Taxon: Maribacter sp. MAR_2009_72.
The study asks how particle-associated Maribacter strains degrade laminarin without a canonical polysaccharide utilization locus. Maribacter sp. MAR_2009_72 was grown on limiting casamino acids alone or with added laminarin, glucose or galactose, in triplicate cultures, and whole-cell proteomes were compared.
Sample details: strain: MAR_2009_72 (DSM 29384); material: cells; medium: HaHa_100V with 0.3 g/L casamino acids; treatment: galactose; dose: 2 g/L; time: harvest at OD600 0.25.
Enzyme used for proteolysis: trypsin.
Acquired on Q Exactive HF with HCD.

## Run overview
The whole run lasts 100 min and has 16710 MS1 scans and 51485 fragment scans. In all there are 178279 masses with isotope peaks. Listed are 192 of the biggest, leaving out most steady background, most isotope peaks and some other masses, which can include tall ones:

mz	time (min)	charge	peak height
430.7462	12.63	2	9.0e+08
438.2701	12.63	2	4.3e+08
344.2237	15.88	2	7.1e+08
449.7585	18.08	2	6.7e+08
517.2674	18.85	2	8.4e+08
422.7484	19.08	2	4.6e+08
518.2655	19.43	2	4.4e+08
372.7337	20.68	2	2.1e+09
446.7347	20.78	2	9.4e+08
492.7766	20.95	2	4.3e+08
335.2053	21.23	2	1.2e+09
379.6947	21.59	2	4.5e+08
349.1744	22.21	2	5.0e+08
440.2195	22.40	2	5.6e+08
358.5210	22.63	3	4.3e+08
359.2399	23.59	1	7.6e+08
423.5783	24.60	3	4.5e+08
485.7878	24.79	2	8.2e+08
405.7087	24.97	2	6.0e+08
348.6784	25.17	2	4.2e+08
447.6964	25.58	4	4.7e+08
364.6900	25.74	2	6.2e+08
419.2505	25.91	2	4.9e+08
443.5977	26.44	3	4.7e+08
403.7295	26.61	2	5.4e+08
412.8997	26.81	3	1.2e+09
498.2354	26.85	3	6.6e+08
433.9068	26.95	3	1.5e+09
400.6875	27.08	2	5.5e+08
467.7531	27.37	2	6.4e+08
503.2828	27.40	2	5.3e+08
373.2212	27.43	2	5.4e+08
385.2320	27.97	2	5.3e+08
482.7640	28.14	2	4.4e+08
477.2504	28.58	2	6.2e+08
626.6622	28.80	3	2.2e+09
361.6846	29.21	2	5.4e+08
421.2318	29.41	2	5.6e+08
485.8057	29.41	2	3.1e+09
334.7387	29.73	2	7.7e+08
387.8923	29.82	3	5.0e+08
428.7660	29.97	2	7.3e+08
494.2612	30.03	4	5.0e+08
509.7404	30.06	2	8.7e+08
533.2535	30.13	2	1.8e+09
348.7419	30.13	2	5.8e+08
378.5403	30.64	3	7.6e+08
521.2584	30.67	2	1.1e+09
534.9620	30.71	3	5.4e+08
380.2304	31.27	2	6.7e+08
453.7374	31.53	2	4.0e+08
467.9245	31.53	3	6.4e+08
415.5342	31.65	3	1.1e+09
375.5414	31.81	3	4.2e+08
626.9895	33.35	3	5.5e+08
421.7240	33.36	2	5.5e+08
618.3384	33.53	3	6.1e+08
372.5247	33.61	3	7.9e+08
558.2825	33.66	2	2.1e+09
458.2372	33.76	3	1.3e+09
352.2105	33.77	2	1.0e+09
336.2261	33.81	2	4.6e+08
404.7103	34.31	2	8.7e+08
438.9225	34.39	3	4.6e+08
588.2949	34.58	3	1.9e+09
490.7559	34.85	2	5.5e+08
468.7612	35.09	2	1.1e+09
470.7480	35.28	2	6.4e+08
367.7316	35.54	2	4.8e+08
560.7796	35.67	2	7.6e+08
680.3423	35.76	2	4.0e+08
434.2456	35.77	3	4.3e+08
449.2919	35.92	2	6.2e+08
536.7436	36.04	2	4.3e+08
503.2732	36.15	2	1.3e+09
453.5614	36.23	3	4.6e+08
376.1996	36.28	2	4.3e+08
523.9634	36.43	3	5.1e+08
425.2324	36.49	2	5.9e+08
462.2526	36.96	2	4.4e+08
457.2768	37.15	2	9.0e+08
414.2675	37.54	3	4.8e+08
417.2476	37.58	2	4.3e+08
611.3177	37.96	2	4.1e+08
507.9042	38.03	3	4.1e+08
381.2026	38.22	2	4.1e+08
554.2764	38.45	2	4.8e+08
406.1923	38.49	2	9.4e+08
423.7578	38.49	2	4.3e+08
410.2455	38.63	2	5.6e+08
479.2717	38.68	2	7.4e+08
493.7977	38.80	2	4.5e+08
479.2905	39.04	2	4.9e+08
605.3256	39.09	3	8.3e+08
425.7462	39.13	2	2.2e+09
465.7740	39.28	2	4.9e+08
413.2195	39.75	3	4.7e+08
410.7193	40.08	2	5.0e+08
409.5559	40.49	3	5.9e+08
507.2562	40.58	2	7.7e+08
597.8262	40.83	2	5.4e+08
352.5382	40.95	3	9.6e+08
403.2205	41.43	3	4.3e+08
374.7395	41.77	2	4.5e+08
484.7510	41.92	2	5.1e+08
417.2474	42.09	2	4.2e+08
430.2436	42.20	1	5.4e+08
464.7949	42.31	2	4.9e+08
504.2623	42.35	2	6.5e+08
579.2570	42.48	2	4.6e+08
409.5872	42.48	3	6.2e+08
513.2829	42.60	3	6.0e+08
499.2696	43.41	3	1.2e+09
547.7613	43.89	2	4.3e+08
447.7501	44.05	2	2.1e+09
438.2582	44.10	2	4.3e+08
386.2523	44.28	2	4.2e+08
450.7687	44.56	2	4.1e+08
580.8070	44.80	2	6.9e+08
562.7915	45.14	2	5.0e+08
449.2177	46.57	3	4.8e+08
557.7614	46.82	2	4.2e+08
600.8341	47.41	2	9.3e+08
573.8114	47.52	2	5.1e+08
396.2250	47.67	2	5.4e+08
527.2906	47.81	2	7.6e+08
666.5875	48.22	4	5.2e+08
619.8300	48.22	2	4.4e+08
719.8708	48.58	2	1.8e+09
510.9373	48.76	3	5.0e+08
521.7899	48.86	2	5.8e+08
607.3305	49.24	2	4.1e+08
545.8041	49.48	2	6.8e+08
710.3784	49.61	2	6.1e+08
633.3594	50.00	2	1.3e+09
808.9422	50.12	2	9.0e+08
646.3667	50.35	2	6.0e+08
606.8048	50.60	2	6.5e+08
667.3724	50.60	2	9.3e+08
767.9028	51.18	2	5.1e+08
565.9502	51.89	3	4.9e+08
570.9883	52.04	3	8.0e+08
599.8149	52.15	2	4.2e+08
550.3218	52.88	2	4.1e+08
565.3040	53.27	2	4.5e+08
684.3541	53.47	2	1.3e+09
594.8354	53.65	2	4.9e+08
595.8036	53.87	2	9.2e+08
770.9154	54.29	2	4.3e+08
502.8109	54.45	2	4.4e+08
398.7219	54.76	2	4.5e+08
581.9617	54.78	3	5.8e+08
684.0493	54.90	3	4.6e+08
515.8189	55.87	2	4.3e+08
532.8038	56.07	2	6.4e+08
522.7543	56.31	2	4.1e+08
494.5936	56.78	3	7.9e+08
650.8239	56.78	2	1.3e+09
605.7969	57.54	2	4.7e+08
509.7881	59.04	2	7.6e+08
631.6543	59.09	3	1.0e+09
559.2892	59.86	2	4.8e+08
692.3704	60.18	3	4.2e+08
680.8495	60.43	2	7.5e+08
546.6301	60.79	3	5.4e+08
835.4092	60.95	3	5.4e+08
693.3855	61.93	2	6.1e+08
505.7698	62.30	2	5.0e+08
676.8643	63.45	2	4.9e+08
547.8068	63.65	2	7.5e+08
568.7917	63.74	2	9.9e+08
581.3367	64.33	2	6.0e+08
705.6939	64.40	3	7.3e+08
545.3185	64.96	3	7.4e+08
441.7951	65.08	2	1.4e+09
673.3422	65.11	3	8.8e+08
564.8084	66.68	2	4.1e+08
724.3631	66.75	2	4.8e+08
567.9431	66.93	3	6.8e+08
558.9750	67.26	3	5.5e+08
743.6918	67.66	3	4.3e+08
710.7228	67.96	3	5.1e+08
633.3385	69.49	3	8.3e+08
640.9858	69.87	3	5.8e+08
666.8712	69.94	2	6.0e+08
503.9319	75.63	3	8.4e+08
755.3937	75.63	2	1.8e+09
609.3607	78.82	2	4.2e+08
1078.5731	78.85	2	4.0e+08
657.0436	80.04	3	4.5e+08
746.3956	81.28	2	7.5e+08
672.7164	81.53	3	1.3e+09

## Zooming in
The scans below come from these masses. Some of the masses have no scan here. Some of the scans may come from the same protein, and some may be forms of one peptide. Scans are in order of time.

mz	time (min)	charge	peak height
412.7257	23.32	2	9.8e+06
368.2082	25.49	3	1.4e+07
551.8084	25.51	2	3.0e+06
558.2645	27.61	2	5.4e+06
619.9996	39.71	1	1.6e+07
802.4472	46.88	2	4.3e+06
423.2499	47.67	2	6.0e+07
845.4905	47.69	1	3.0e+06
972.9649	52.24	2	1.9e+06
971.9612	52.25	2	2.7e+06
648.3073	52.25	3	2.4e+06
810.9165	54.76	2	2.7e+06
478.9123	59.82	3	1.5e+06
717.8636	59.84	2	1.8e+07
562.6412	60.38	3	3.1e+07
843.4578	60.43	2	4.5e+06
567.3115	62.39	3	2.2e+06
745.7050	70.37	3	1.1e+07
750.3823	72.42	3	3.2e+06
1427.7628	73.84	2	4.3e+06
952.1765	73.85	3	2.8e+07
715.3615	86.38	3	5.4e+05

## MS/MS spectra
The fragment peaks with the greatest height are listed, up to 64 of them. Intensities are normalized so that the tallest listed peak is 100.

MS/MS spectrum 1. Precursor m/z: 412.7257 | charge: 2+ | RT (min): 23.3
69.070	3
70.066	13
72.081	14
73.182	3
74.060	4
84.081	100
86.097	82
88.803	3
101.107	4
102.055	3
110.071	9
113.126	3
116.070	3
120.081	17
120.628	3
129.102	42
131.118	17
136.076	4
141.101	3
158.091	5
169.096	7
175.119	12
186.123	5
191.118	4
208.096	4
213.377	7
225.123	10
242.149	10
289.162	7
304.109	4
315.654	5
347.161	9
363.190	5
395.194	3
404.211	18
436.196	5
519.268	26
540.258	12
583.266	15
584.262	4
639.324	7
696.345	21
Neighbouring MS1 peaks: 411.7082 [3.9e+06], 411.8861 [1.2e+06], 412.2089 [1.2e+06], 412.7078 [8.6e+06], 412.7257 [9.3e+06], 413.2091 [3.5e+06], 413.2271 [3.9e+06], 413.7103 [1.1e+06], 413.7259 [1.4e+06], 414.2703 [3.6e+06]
What each peak is:
ion	m/z
y1	175.12
y4	540.26
y5	639.32
y6	696.35
b2	186.12
y1-NH3	158.09
b2-NH3	169.10
a1	101.11
precursor-NH3²⁺	404.21
imm V	72.08
imm K-NH3	84.08
imm F	120.08
Candidate peptides:
#1 KGVFSMR [very strong, 99%]

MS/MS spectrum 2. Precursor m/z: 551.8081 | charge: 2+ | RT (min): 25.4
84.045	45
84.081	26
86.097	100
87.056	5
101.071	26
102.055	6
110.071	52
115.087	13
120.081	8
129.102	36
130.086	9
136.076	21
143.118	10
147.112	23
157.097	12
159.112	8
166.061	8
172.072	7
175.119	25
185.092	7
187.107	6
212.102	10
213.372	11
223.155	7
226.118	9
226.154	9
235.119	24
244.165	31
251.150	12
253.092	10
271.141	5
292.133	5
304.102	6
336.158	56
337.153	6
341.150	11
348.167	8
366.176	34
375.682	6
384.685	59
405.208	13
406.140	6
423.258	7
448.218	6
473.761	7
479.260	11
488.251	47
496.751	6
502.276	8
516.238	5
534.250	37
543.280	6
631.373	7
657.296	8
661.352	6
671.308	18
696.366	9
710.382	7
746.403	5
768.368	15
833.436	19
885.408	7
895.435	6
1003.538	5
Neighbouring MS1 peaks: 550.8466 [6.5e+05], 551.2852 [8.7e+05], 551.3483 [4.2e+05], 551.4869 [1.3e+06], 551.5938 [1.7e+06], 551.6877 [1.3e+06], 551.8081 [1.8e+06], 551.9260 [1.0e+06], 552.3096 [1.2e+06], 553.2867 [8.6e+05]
What each peak is:
ion	m/z
y1	147.11
y6	631.37
y7	746.40
y8	833.44
y9²⁺	473.76
y10	1003.54
y10²⁺	502.28
b2	157.10
y1-NH3	130.09
a2	129.10
imm K-NH3	84.08
imm L/I	86.10
Candidate peptides:
#1 VGLSDGDIAKK [very strong, 99%]

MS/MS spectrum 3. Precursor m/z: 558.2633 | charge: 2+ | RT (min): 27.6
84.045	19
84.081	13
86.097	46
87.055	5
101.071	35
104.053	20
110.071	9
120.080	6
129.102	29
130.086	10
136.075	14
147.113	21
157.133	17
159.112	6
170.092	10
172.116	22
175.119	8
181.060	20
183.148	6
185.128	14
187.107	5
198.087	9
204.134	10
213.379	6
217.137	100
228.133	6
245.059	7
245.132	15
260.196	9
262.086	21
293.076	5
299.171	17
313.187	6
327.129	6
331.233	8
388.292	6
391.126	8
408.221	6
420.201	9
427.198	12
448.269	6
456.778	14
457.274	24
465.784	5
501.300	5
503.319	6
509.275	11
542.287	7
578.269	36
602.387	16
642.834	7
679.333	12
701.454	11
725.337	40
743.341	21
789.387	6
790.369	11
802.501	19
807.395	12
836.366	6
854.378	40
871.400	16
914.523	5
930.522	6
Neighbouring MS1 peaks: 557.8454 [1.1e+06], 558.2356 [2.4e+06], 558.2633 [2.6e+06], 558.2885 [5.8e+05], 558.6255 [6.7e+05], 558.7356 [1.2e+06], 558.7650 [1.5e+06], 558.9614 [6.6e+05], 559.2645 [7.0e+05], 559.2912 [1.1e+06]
What each peak is:
ion	m/z
y1	147.11
y2	204.13
y4	408.22
y5	509.28
y7	743.34
y8	871.40
b2	245.13
y1-H2O	129.10
y1-NH3	130.09
y2-NH3	187.11
y7-H2O	725.34
y8-CH4SO	807.40
y8-NH3	854.38
y8-H2O²⁺	427.20
a2	217.14
imm Q-NH3	84.05
imm K-NH3	84.08
imm L/I	86.10
imm Q	101.07
imm M	104.05
imm F	120.08
Candidate peptides:
#1 MIQSM(+15.99)TGFGK [very strong, 99%]
Source protein: YicC family protein (CJ263_07145, A0A223V3M8, Maribacter cobaltidurans)

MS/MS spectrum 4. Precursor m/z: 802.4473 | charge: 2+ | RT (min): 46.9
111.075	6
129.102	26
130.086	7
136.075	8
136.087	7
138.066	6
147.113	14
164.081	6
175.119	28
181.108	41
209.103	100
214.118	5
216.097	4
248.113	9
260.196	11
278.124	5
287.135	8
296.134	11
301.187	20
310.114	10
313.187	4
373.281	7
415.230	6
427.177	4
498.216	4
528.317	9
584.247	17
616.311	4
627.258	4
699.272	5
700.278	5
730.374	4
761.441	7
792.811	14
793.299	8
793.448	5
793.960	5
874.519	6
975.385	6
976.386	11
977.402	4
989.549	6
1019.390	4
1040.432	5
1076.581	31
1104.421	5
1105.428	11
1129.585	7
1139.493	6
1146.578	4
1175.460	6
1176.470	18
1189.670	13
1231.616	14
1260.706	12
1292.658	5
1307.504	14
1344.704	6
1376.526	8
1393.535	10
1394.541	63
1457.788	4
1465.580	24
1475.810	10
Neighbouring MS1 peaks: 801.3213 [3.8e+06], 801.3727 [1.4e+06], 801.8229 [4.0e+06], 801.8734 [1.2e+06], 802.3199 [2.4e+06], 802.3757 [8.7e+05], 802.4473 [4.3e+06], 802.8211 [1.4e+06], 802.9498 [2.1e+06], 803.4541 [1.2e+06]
What each peak is: no ion series assigned
Candidate peptides: no confident match

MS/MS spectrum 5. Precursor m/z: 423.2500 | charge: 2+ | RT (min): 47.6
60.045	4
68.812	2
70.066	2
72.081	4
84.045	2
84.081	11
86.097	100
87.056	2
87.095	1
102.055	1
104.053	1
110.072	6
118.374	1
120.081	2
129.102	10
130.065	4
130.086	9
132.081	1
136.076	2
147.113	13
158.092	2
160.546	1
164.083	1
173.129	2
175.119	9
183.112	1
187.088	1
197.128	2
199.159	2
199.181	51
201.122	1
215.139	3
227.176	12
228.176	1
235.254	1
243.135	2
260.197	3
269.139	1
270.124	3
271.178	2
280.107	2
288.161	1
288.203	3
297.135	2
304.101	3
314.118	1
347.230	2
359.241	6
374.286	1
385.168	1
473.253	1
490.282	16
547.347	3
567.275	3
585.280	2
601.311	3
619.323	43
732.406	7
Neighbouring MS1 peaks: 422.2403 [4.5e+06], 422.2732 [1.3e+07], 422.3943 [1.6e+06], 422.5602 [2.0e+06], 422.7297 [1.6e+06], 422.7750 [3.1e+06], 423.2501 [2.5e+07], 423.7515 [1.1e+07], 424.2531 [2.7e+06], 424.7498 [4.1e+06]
What each peak is:
ion	m/z
y1	175.12
y2	288.20
y3	359.24
y4	490.28
y5	619.32
y6	732.41
b2	227.18
y1-NH3	158.09
y2-NH3	271.18
y4-NH3	473.25
y5-H2O	601.31
a2	199.18
internal LE-CO	215.14
internal LE	243.14
imm E-H2O	84.05
imm L/I	86.10
imm E	102.06
imm M	104.05
Candidate peptides:
#1 LLEMALR [very strong, 99%]
Source protein: YicC family protein (CJ263_07145, A0A223V3M8, Maribacter cobaltidurans)

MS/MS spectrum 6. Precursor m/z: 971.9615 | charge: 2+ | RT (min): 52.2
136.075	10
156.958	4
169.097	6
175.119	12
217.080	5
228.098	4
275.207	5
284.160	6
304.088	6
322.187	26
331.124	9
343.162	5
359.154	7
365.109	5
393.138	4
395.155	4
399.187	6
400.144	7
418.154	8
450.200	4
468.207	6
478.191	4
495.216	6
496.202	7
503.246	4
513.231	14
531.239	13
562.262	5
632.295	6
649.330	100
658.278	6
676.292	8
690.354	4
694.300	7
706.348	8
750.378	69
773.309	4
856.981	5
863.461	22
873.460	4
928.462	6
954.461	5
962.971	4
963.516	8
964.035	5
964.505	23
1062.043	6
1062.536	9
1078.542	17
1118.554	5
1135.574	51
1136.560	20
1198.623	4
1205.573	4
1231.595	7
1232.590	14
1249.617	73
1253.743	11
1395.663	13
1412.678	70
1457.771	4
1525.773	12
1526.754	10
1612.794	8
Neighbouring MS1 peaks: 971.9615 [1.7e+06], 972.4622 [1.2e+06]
What each peak is:
ion	m/z
y1	175.12
y2	322.19
y5	649.33
y6	750.38
y7	863.46
y8	964.51
y9	1078.54
y10	1135.57
y11	1249.62
y12	1412.68
y13	1525.77
y14	1612.79
b4	331.12
b5	418.15
b6	531.24
b7	694.30
y10-NH3	1118.55
y11-H2O	1231.60
y11-NH3	1232.59
y12-NH3	1395.66
b5-H2O	400.14
b6-H2O	513.23
b7-H2O	676.29
a6	503.25
internal DT	217.08
imm Y	136.08
Candidate peptides:
#1 GGDTSLYNGNTITPTEFR [very strong, 99%]

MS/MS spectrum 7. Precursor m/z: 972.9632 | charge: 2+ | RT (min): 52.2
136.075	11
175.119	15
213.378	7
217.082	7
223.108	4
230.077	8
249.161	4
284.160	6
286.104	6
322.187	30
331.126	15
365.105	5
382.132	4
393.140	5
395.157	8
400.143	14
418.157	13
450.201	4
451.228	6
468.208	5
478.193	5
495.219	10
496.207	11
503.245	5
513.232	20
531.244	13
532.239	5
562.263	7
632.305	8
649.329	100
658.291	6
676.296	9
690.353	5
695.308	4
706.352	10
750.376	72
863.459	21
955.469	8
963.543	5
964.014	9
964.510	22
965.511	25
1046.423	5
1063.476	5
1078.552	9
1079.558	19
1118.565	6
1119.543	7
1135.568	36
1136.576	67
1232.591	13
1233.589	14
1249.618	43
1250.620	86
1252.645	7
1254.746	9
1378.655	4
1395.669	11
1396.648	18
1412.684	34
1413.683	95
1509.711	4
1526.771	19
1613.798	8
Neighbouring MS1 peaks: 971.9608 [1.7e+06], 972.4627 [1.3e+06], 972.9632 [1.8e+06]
What each peak is:
ion	m/z
y1	175.12
y2	322.19
y3	451.23
y5	649.33
y6	750.38
y7	863.46
y8	964.51
y9	1078.55
y10	1135.57
y11	1249.62
y12	1412.68
b3	230.08
b4	331.13
b5	418.16
b6	531.24
y5-NH3	632.31
y11-NH3	1232.59
y12-NH3	1395.67
b5-H2O	400.14
b6-H2O	513.23
b7-H2O	676.30
a6	503.25
internal DT	217.08
imm Y	136.08
y8 M+1	965.51
y9 M+1	1079.56
y10 M+1	1136.58
y11-NH3 M+1	1233.59
y11 M+1	1250.62
y12 M+1	1413.68
Candidate peptides:
#1 GGDTSLYNGNTITPTEFR at M+2 [moderate, 75%]
#2 GGDTSLYN(+0.98)GNTITPTEFR at M+1 [very weak, 25%]

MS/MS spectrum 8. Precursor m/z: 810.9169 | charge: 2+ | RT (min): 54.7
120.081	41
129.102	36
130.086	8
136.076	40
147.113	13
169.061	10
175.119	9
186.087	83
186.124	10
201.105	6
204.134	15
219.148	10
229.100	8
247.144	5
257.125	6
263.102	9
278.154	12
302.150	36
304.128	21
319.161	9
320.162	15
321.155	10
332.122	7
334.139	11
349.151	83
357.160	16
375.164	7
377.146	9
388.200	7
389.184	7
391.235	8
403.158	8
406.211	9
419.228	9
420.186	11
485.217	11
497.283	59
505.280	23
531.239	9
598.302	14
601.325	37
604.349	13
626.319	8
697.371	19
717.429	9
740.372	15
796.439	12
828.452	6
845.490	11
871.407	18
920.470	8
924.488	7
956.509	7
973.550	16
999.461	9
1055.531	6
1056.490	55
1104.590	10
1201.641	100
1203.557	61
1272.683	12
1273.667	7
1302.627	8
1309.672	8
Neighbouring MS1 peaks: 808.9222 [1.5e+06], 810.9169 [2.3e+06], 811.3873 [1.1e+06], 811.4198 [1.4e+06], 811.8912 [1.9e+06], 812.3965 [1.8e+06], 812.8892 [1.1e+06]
What each peak is:
ion	m/z
y1	147.11
y2	278.15
y3	406.21
y4	505.28
y5	604.35
y6	717.43
y7	845.49
y8	973.55
y9	1104.59
y10	1201.64
y10²⁺	601.33
y11	1272.68
b2	186.09
b3	349.15
b4	420.19
y1-H2O	129.10
y1-NH3	130.09
y3-H2O	388.20
y3-NH3	389.18
b2-NH3	169.06
b3-NH3	332.12
b4-NH3	403.16
a3	321.16
internal PM-CO	201.11
internal PM	229.10
internal QQ	257.13
internal PMQ	357.16
internal PMQQ	485.22
internal PMQQL	598.30
internal PMQQLV	697.37
imm Y	136.08
Candidate peptides:
#1 ANYAPMQQLVVQMK [very strong, 99%]
Source protein: YicC family protein (CJ263_07145, A0A223V3M8, Maribacter cobaltidurans)
Probably mixed in: ATFVFGQMNEPPGAR/2 at m/z 811.39, with y1 175.12, b3 320.16, b4 419.23, y5 497.28, y7 740.37, y8 871.41, y9 999.46, y10 1056.49, y11 1203.56, y12 1302.63

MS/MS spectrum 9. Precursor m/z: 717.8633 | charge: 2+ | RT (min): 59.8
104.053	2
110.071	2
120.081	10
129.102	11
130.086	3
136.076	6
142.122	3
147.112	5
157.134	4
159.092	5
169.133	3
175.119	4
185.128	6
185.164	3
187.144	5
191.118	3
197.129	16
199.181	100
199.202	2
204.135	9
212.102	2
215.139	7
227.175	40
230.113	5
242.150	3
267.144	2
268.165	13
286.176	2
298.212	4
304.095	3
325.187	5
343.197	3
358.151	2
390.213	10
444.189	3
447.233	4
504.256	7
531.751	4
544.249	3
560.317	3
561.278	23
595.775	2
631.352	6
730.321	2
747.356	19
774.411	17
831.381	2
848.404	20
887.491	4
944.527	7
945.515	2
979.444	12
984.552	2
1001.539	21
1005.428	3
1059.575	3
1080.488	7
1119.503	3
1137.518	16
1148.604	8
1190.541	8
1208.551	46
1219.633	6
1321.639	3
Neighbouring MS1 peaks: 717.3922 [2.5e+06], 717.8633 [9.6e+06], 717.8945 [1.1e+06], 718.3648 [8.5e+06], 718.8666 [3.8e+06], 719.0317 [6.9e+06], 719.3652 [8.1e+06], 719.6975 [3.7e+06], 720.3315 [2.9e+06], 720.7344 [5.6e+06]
What each peak is:
ion	m/z
y1	147.11
y2	204.14
y3	390.21
y4	504.26
y5	561.28
y6	747.36
y7	848.40
y8	979.44
y9	1080.49
y10	1137.52
y11	1208.55
y12	1321.64
b2	227.18
b3	298.21
y1-H2O	129.10
y1-NH3	130.09
y5-NH3	544.25
y7-NH3	831.38
y10-H2O	1119.50
y11-H2O	1190.54
y11-H2O²⁺	595.78
a2	199.18
internal IA-CO	157.13
internal IA	185.13
internal AGT-H2O	212.10
internal AGT	230.11
internal IAG	242.15
internal IAGT	343.20
internal WGN	358.15
imm M	104.05
imm W	159.09
Candidate peptides:
#1 IIAGTMTWGNWGK [very strong, 99%]

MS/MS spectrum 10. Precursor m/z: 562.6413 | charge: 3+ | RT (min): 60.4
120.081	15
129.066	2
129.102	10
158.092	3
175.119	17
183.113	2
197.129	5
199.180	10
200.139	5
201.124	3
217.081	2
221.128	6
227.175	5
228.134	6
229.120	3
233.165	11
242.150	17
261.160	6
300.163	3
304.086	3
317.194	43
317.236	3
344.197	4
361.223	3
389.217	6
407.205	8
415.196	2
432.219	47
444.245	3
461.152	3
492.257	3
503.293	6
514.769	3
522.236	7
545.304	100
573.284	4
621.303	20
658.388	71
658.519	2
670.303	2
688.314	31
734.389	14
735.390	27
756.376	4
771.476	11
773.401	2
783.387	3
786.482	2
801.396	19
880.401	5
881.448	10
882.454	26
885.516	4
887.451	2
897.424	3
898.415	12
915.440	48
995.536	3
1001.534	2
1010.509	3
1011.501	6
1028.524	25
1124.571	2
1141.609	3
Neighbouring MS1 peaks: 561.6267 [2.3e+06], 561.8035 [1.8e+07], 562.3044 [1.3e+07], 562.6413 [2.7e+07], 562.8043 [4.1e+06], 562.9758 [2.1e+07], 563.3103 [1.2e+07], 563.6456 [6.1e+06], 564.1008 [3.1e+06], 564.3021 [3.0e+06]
What each peak is:
ion	m/z
y1	175.12
y3	317.19
y4	432.22
y5	545.30
y6	658.39
y7	771.48
y8	885.52
b4	444.25
b5	573.28
b6	688.31
b7	801.40
b8	915.44
b9	1028.52
b9²⁺	514.77
b10	1141.61
y1-NH3	158.09
y3-NH3	300.16
y4-NH3	415.20
b6-H2O	670.30
b7-H2O	783.39
b8-H2O	897.42
b8-NH3	898.42
b9-H2O	1010.51
b9-NH3	1011.50
b10-NH3	1124.57
a7	773.40
a8	887.45
internal IL-CO	199.18
internal LN-CO	200.14
internal DL-CO	201.12
internal SE	217.08
internal IL	227.18
internal LN	228.13
internal DL	229.12
internal SEED	461.15
Candidate peptides:
#1 KVSEEDLNILLDAAR [very strong, 99%]

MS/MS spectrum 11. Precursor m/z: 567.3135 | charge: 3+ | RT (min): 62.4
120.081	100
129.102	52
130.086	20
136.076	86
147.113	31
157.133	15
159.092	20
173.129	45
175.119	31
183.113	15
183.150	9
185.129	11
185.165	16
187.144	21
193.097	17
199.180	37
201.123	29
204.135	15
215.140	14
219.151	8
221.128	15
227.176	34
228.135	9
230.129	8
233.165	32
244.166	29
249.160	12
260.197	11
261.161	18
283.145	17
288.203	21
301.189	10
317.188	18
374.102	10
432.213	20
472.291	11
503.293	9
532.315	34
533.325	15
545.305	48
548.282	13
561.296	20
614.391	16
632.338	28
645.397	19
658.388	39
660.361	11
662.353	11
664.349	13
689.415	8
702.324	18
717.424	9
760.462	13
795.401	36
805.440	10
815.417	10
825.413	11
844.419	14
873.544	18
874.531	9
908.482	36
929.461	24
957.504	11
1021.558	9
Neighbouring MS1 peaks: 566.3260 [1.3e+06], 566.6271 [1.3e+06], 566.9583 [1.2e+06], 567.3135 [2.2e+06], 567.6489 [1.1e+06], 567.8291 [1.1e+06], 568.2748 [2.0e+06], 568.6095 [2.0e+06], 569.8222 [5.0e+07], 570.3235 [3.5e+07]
What each peak is:
ion	m/z
y1	175.12
y3	317.19
y4	432.21
y5	545.31
y6	658.39
b6	702.32
b7	815.42
b8	929.46
Candidate peptides:
#1 KVSEE(+14.02)DLNILLDAAR [very weak, 20%]
#2 KVSE(+14.02)EDLNILLDAAR [very weak, 15%]

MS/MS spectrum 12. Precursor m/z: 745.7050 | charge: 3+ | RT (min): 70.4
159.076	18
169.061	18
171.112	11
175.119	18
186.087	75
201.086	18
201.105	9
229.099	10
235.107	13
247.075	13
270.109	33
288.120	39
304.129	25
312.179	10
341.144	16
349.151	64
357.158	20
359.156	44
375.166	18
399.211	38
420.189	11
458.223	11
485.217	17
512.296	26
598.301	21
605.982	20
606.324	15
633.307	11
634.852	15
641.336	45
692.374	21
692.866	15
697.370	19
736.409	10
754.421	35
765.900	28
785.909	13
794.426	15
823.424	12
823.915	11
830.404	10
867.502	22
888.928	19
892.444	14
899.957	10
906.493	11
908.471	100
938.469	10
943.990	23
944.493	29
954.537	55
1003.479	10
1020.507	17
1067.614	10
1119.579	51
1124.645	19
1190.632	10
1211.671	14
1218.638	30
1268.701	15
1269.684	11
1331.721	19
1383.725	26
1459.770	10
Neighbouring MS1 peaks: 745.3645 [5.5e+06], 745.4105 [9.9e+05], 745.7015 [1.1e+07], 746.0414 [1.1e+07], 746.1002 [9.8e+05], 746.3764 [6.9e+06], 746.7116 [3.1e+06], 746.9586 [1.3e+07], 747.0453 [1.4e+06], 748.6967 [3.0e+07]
Relative to scan 8, this peptide measures about 614.27 Da heavier. Recurring here: scan 8's b2, b3 and b4. Shifted by that mass: that scan's y2 to 892.44 (y7 here), y3 to 1020.51 (y8 here), y4 to 1119.58 (y9 here), y5 to 1218.64 (y10 here), y6 to 1331.72 (y11 here).
What each peak is:
ion	m/z
y5	633.31
y7	892.44
y8	1020.51
y9	1119.58
y10	1218.64
y11	1331.72
y12	1459.77
y13²⁺	794.43
y15²⁺	908.47
y16²⁺	943.99
b2	186.09
b3	349.15
b4	420.19
y8-NH3	1003.48
y13-NH3²⁺	785.91
y15-NH3²⁺	899.96
b2-NH3	169.06
internal PMQ	357.16
internal MKD	375.17
internal PMQQ	485.22
internal PMQQL	598.30
internal PMQQLV	697.37
y16²⁺ M+1	944.49
Candidate peptides:
#1 ANYAPMQQLVVQMKDELEK [strong, 90%]
Source protein: YicC family protein (CJ263_07145, A0A223V3M8, Maribacter cobaltidurans)

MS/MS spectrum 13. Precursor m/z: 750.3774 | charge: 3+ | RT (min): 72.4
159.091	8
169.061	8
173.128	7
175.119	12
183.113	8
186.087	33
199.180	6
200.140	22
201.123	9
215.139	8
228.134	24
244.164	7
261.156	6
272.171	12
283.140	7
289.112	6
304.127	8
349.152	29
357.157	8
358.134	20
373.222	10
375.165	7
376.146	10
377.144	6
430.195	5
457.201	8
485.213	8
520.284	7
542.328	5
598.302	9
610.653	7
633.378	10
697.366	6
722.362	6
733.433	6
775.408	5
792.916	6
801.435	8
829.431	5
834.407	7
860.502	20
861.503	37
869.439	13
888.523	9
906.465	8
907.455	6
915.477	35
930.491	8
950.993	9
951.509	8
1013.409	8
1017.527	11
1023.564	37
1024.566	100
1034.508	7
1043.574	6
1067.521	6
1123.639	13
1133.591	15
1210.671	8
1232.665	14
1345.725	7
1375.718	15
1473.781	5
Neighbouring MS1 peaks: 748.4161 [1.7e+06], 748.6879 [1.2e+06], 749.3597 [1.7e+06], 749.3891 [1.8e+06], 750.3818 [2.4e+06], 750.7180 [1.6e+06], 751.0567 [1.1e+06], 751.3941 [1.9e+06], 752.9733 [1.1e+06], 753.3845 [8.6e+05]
What each peak is:
ion	m/z
y6	775.41
y7	906.47
y8	1034.51
y9	1133.59
y10	1232.67
y11	1345.73
y12	1473.78
y13²⁺	801.44
y15²⁺	915.48
y16²⁺	950.99
b2	186.09
b3	349.15
b2-NH3	169.06
b14-H2O²⁺	792.92
internal PMQ	357.16
internal PMQQL	598.30
internal PMQQLV	697.37
Candidate peptides:
#1 ANYAPMQQLVVQMKDE(+14.02)LEK [weak, 40%]
#2 ANYAPMQQLVVQMKDELE(+14.02)K [weak, 40%]
#3 ANYAPMQQLVVQMKD(+14.02)ELEK [very weak, 5%]
Source protein: YicC family protein (CJ263_07145, A0A223V3M8, Maribacter cobaltidurans)

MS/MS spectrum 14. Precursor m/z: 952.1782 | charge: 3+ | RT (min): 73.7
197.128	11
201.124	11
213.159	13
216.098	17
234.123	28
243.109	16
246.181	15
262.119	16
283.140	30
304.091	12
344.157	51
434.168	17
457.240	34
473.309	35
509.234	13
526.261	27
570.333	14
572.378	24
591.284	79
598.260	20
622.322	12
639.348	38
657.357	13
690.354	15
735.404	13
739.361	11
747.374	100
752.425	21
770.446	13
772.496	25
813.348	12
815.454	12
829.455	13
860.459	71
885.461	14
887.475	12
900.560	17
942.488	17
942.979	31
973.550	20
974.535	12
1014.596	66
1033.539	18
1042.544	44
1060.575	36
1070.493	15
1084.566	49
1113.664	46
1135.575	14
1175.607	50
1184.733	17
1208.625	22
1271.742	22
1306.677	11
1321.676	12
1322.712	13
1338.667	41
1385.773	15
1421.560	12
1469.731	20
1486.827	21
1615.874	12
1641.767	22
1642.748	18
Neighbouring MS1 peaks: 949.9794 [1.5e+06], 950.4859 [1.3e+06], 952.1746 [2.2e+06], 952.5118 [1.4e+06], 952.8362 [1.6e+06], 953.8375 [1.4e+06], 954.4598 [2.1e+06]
What each peak is:
ion	m/z
y2	246.18
y4	473.31
y5	572.38
y7	772.50
y8	900.56
y9	1014.60
y10	1113.66
y12	1271.74
y13	1385.77
y14	1486.83
y15	1615.87
y19²⁺	1042.54
b2	216.10
b3	344.16
b4	457.24
b5	570.33
b6	657.36
b7	770.45
y14-NH3²⁺	735.40
y19-H2O²⁺	1033.54
b6-H2O	639.35
b7-H2O	752.43
internal PGQ	283.14
internal PGQWE	598.26
Candidate peptides:
#1 TNQILSLPGQWETNSAVNQSIVNIVK at M+1 [very strong, 99%]

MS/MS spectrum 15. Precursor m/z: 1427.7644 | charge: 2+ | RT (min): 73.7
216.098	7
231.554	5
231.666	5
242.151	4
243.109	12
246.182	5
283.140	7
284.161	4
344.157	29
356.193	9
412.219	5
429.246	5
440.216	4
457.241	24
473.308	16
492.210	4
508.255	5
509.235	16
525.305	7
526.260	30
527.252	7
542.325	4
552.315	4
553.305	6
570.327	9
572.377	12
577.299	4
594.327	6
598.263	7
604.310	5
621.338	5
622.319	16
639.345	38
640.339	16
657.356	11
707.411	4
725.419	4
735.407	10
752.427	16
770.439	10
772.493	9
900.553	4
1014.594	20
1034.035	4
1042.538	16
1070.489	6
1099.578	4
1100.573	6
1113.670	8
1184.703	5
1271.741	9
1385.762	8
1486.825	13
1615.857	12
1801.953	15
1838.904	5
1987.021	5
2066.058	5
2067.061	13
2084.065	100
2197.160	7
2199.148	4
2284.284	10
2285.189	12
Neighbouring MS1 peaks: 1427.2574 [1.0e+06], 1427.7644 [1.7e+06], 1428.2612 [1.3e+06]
What each peak is:
ion	m/z
y2	246.18
y4	473.31
y5	572.38
y7	772.49
y8	900.55
y9	1014.59
y10	1113.67
y11	1184.70
y12	1271.74
y13	1385.76
y14	1486.83
y15	1615.86
y16	1801.95
y18	1987.02
y19	2084.07
y19²⁺	1042.54
y20	2197.16
b2	216.10
b3	344.16
b4	457.24
b5	570.33
b6	657.36
b7	770.44
y14-NH3²⁺	735.41
y19-H2O	2066.06
y19-NH3	2067.06
y19-NH3²⁺	1034.04
b4-NH3	440.22
b5-H2O	552.32
b5-NH3	553.31
b6-H2O	639.35
b6-NH3	640.34
b7-H2O	752.43
a4	429.25
internal QI	242.15
internal NQ	243.11
internal PGQ	283.14
internal NQI	356.19
internal PGQWE	598.26
Candidate peptides:
#1 TNQILSLPGQWETNSAVNQSIVNIVK at M+1 [very strong, 99%]

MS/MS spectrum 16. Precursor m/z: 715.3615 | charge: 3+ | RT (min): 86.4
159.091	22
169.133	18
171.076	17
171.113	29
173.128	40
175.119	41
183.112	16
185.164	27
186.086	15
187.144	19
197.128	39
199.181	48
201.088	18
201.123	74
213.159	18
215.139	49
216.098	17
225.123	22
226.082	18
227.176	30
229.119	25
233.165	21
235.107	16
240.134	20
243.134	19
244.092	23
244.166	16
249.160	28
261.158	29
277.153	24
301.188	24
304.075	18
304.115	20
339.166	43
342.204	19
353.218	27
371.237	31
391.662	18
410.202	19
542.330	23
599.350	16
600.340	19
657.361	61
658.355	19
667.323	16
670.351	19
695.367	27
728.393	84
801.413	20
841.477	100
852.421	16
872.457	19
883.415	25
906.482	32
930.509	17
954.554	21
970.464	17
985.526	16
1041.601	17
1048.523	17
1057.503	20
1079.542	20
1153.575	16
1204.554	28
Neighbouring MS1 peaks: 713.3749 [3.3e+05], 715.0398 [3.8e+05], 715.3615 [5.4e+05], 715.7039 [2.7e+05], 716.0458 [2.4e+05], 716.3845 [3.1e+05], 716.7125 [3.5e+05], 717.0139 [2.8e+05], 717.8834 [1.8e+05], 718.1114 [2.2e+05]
What each peak is: no ion series assigned
Candidate peptides: no reliable match

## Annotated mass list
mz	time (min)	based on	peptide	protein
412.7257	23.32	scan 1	KGVFSMR	-
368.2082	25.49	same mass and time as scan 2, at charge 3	VGLSDGDIAKK	-
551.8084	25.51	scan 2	VGLSDGDIAKK	-
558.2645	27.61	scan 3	MIQSM(+15.99)TGFGK	YicC family protein (A0A223V3M8)
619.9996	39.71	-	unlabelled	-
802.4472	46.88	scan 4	unlabelled	-
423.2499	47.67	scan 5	LLEMALR	YicC family protein (A0A223V3M8)
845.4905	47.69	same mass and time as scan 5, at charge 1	LLEMALR	YicC family protein (A0A223V3M8)
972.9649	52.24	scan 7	GGDTSLYNGNTITPTEFR at M+2 (uncertain)	-
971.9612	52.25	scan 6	GGDTSLYNGNTITPTEFR	-
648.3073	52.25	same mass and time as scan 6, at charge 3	GGDTSLYNGNTITPTEFR	-
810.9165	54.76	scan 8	ANYAPMQQLVVQMK	YicC family protein (A0A223V3M8)
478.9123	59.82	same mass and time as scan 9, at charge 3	IIAGTMTWGNWGK	-
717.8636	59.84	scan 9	IIAGTMTWGNWGK	-
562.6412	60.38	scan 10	KVSEEDLNILLDAAR	-
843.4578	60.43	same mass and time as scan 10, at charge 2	KVSEEDLNILLDAAR	-
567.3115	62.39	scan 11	KVSEE(+14.02)DLNILLDAAR (only a guess)	-
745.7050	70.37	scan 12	ANYAPMQQLVVQMKDELEK	YicC family protein (A0A223V3M8)
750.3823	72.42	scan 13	ANYAPMQQLVVQMKDE(+14.02)LEK (site uncertain)	YicC family protein (A0A223V3M8)
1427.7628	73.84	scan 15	TNQILSLPGQWETNSAVNQSIVNIVK at M+1	-
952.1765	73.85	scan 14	TNQILSLPGQWETNSAVNQSIVNIVK at M+1	-
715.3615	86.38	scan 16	unlabelled	-

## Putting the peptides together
- Scans 3, 5, 8, 12 and 13: 4 peptides of YicC family protein (CJ263_07145, A0A223V3M8, Maribacter cobaltidurans). These scans cover residues 1-10, 102-108 and 258-276 of its 285 residues.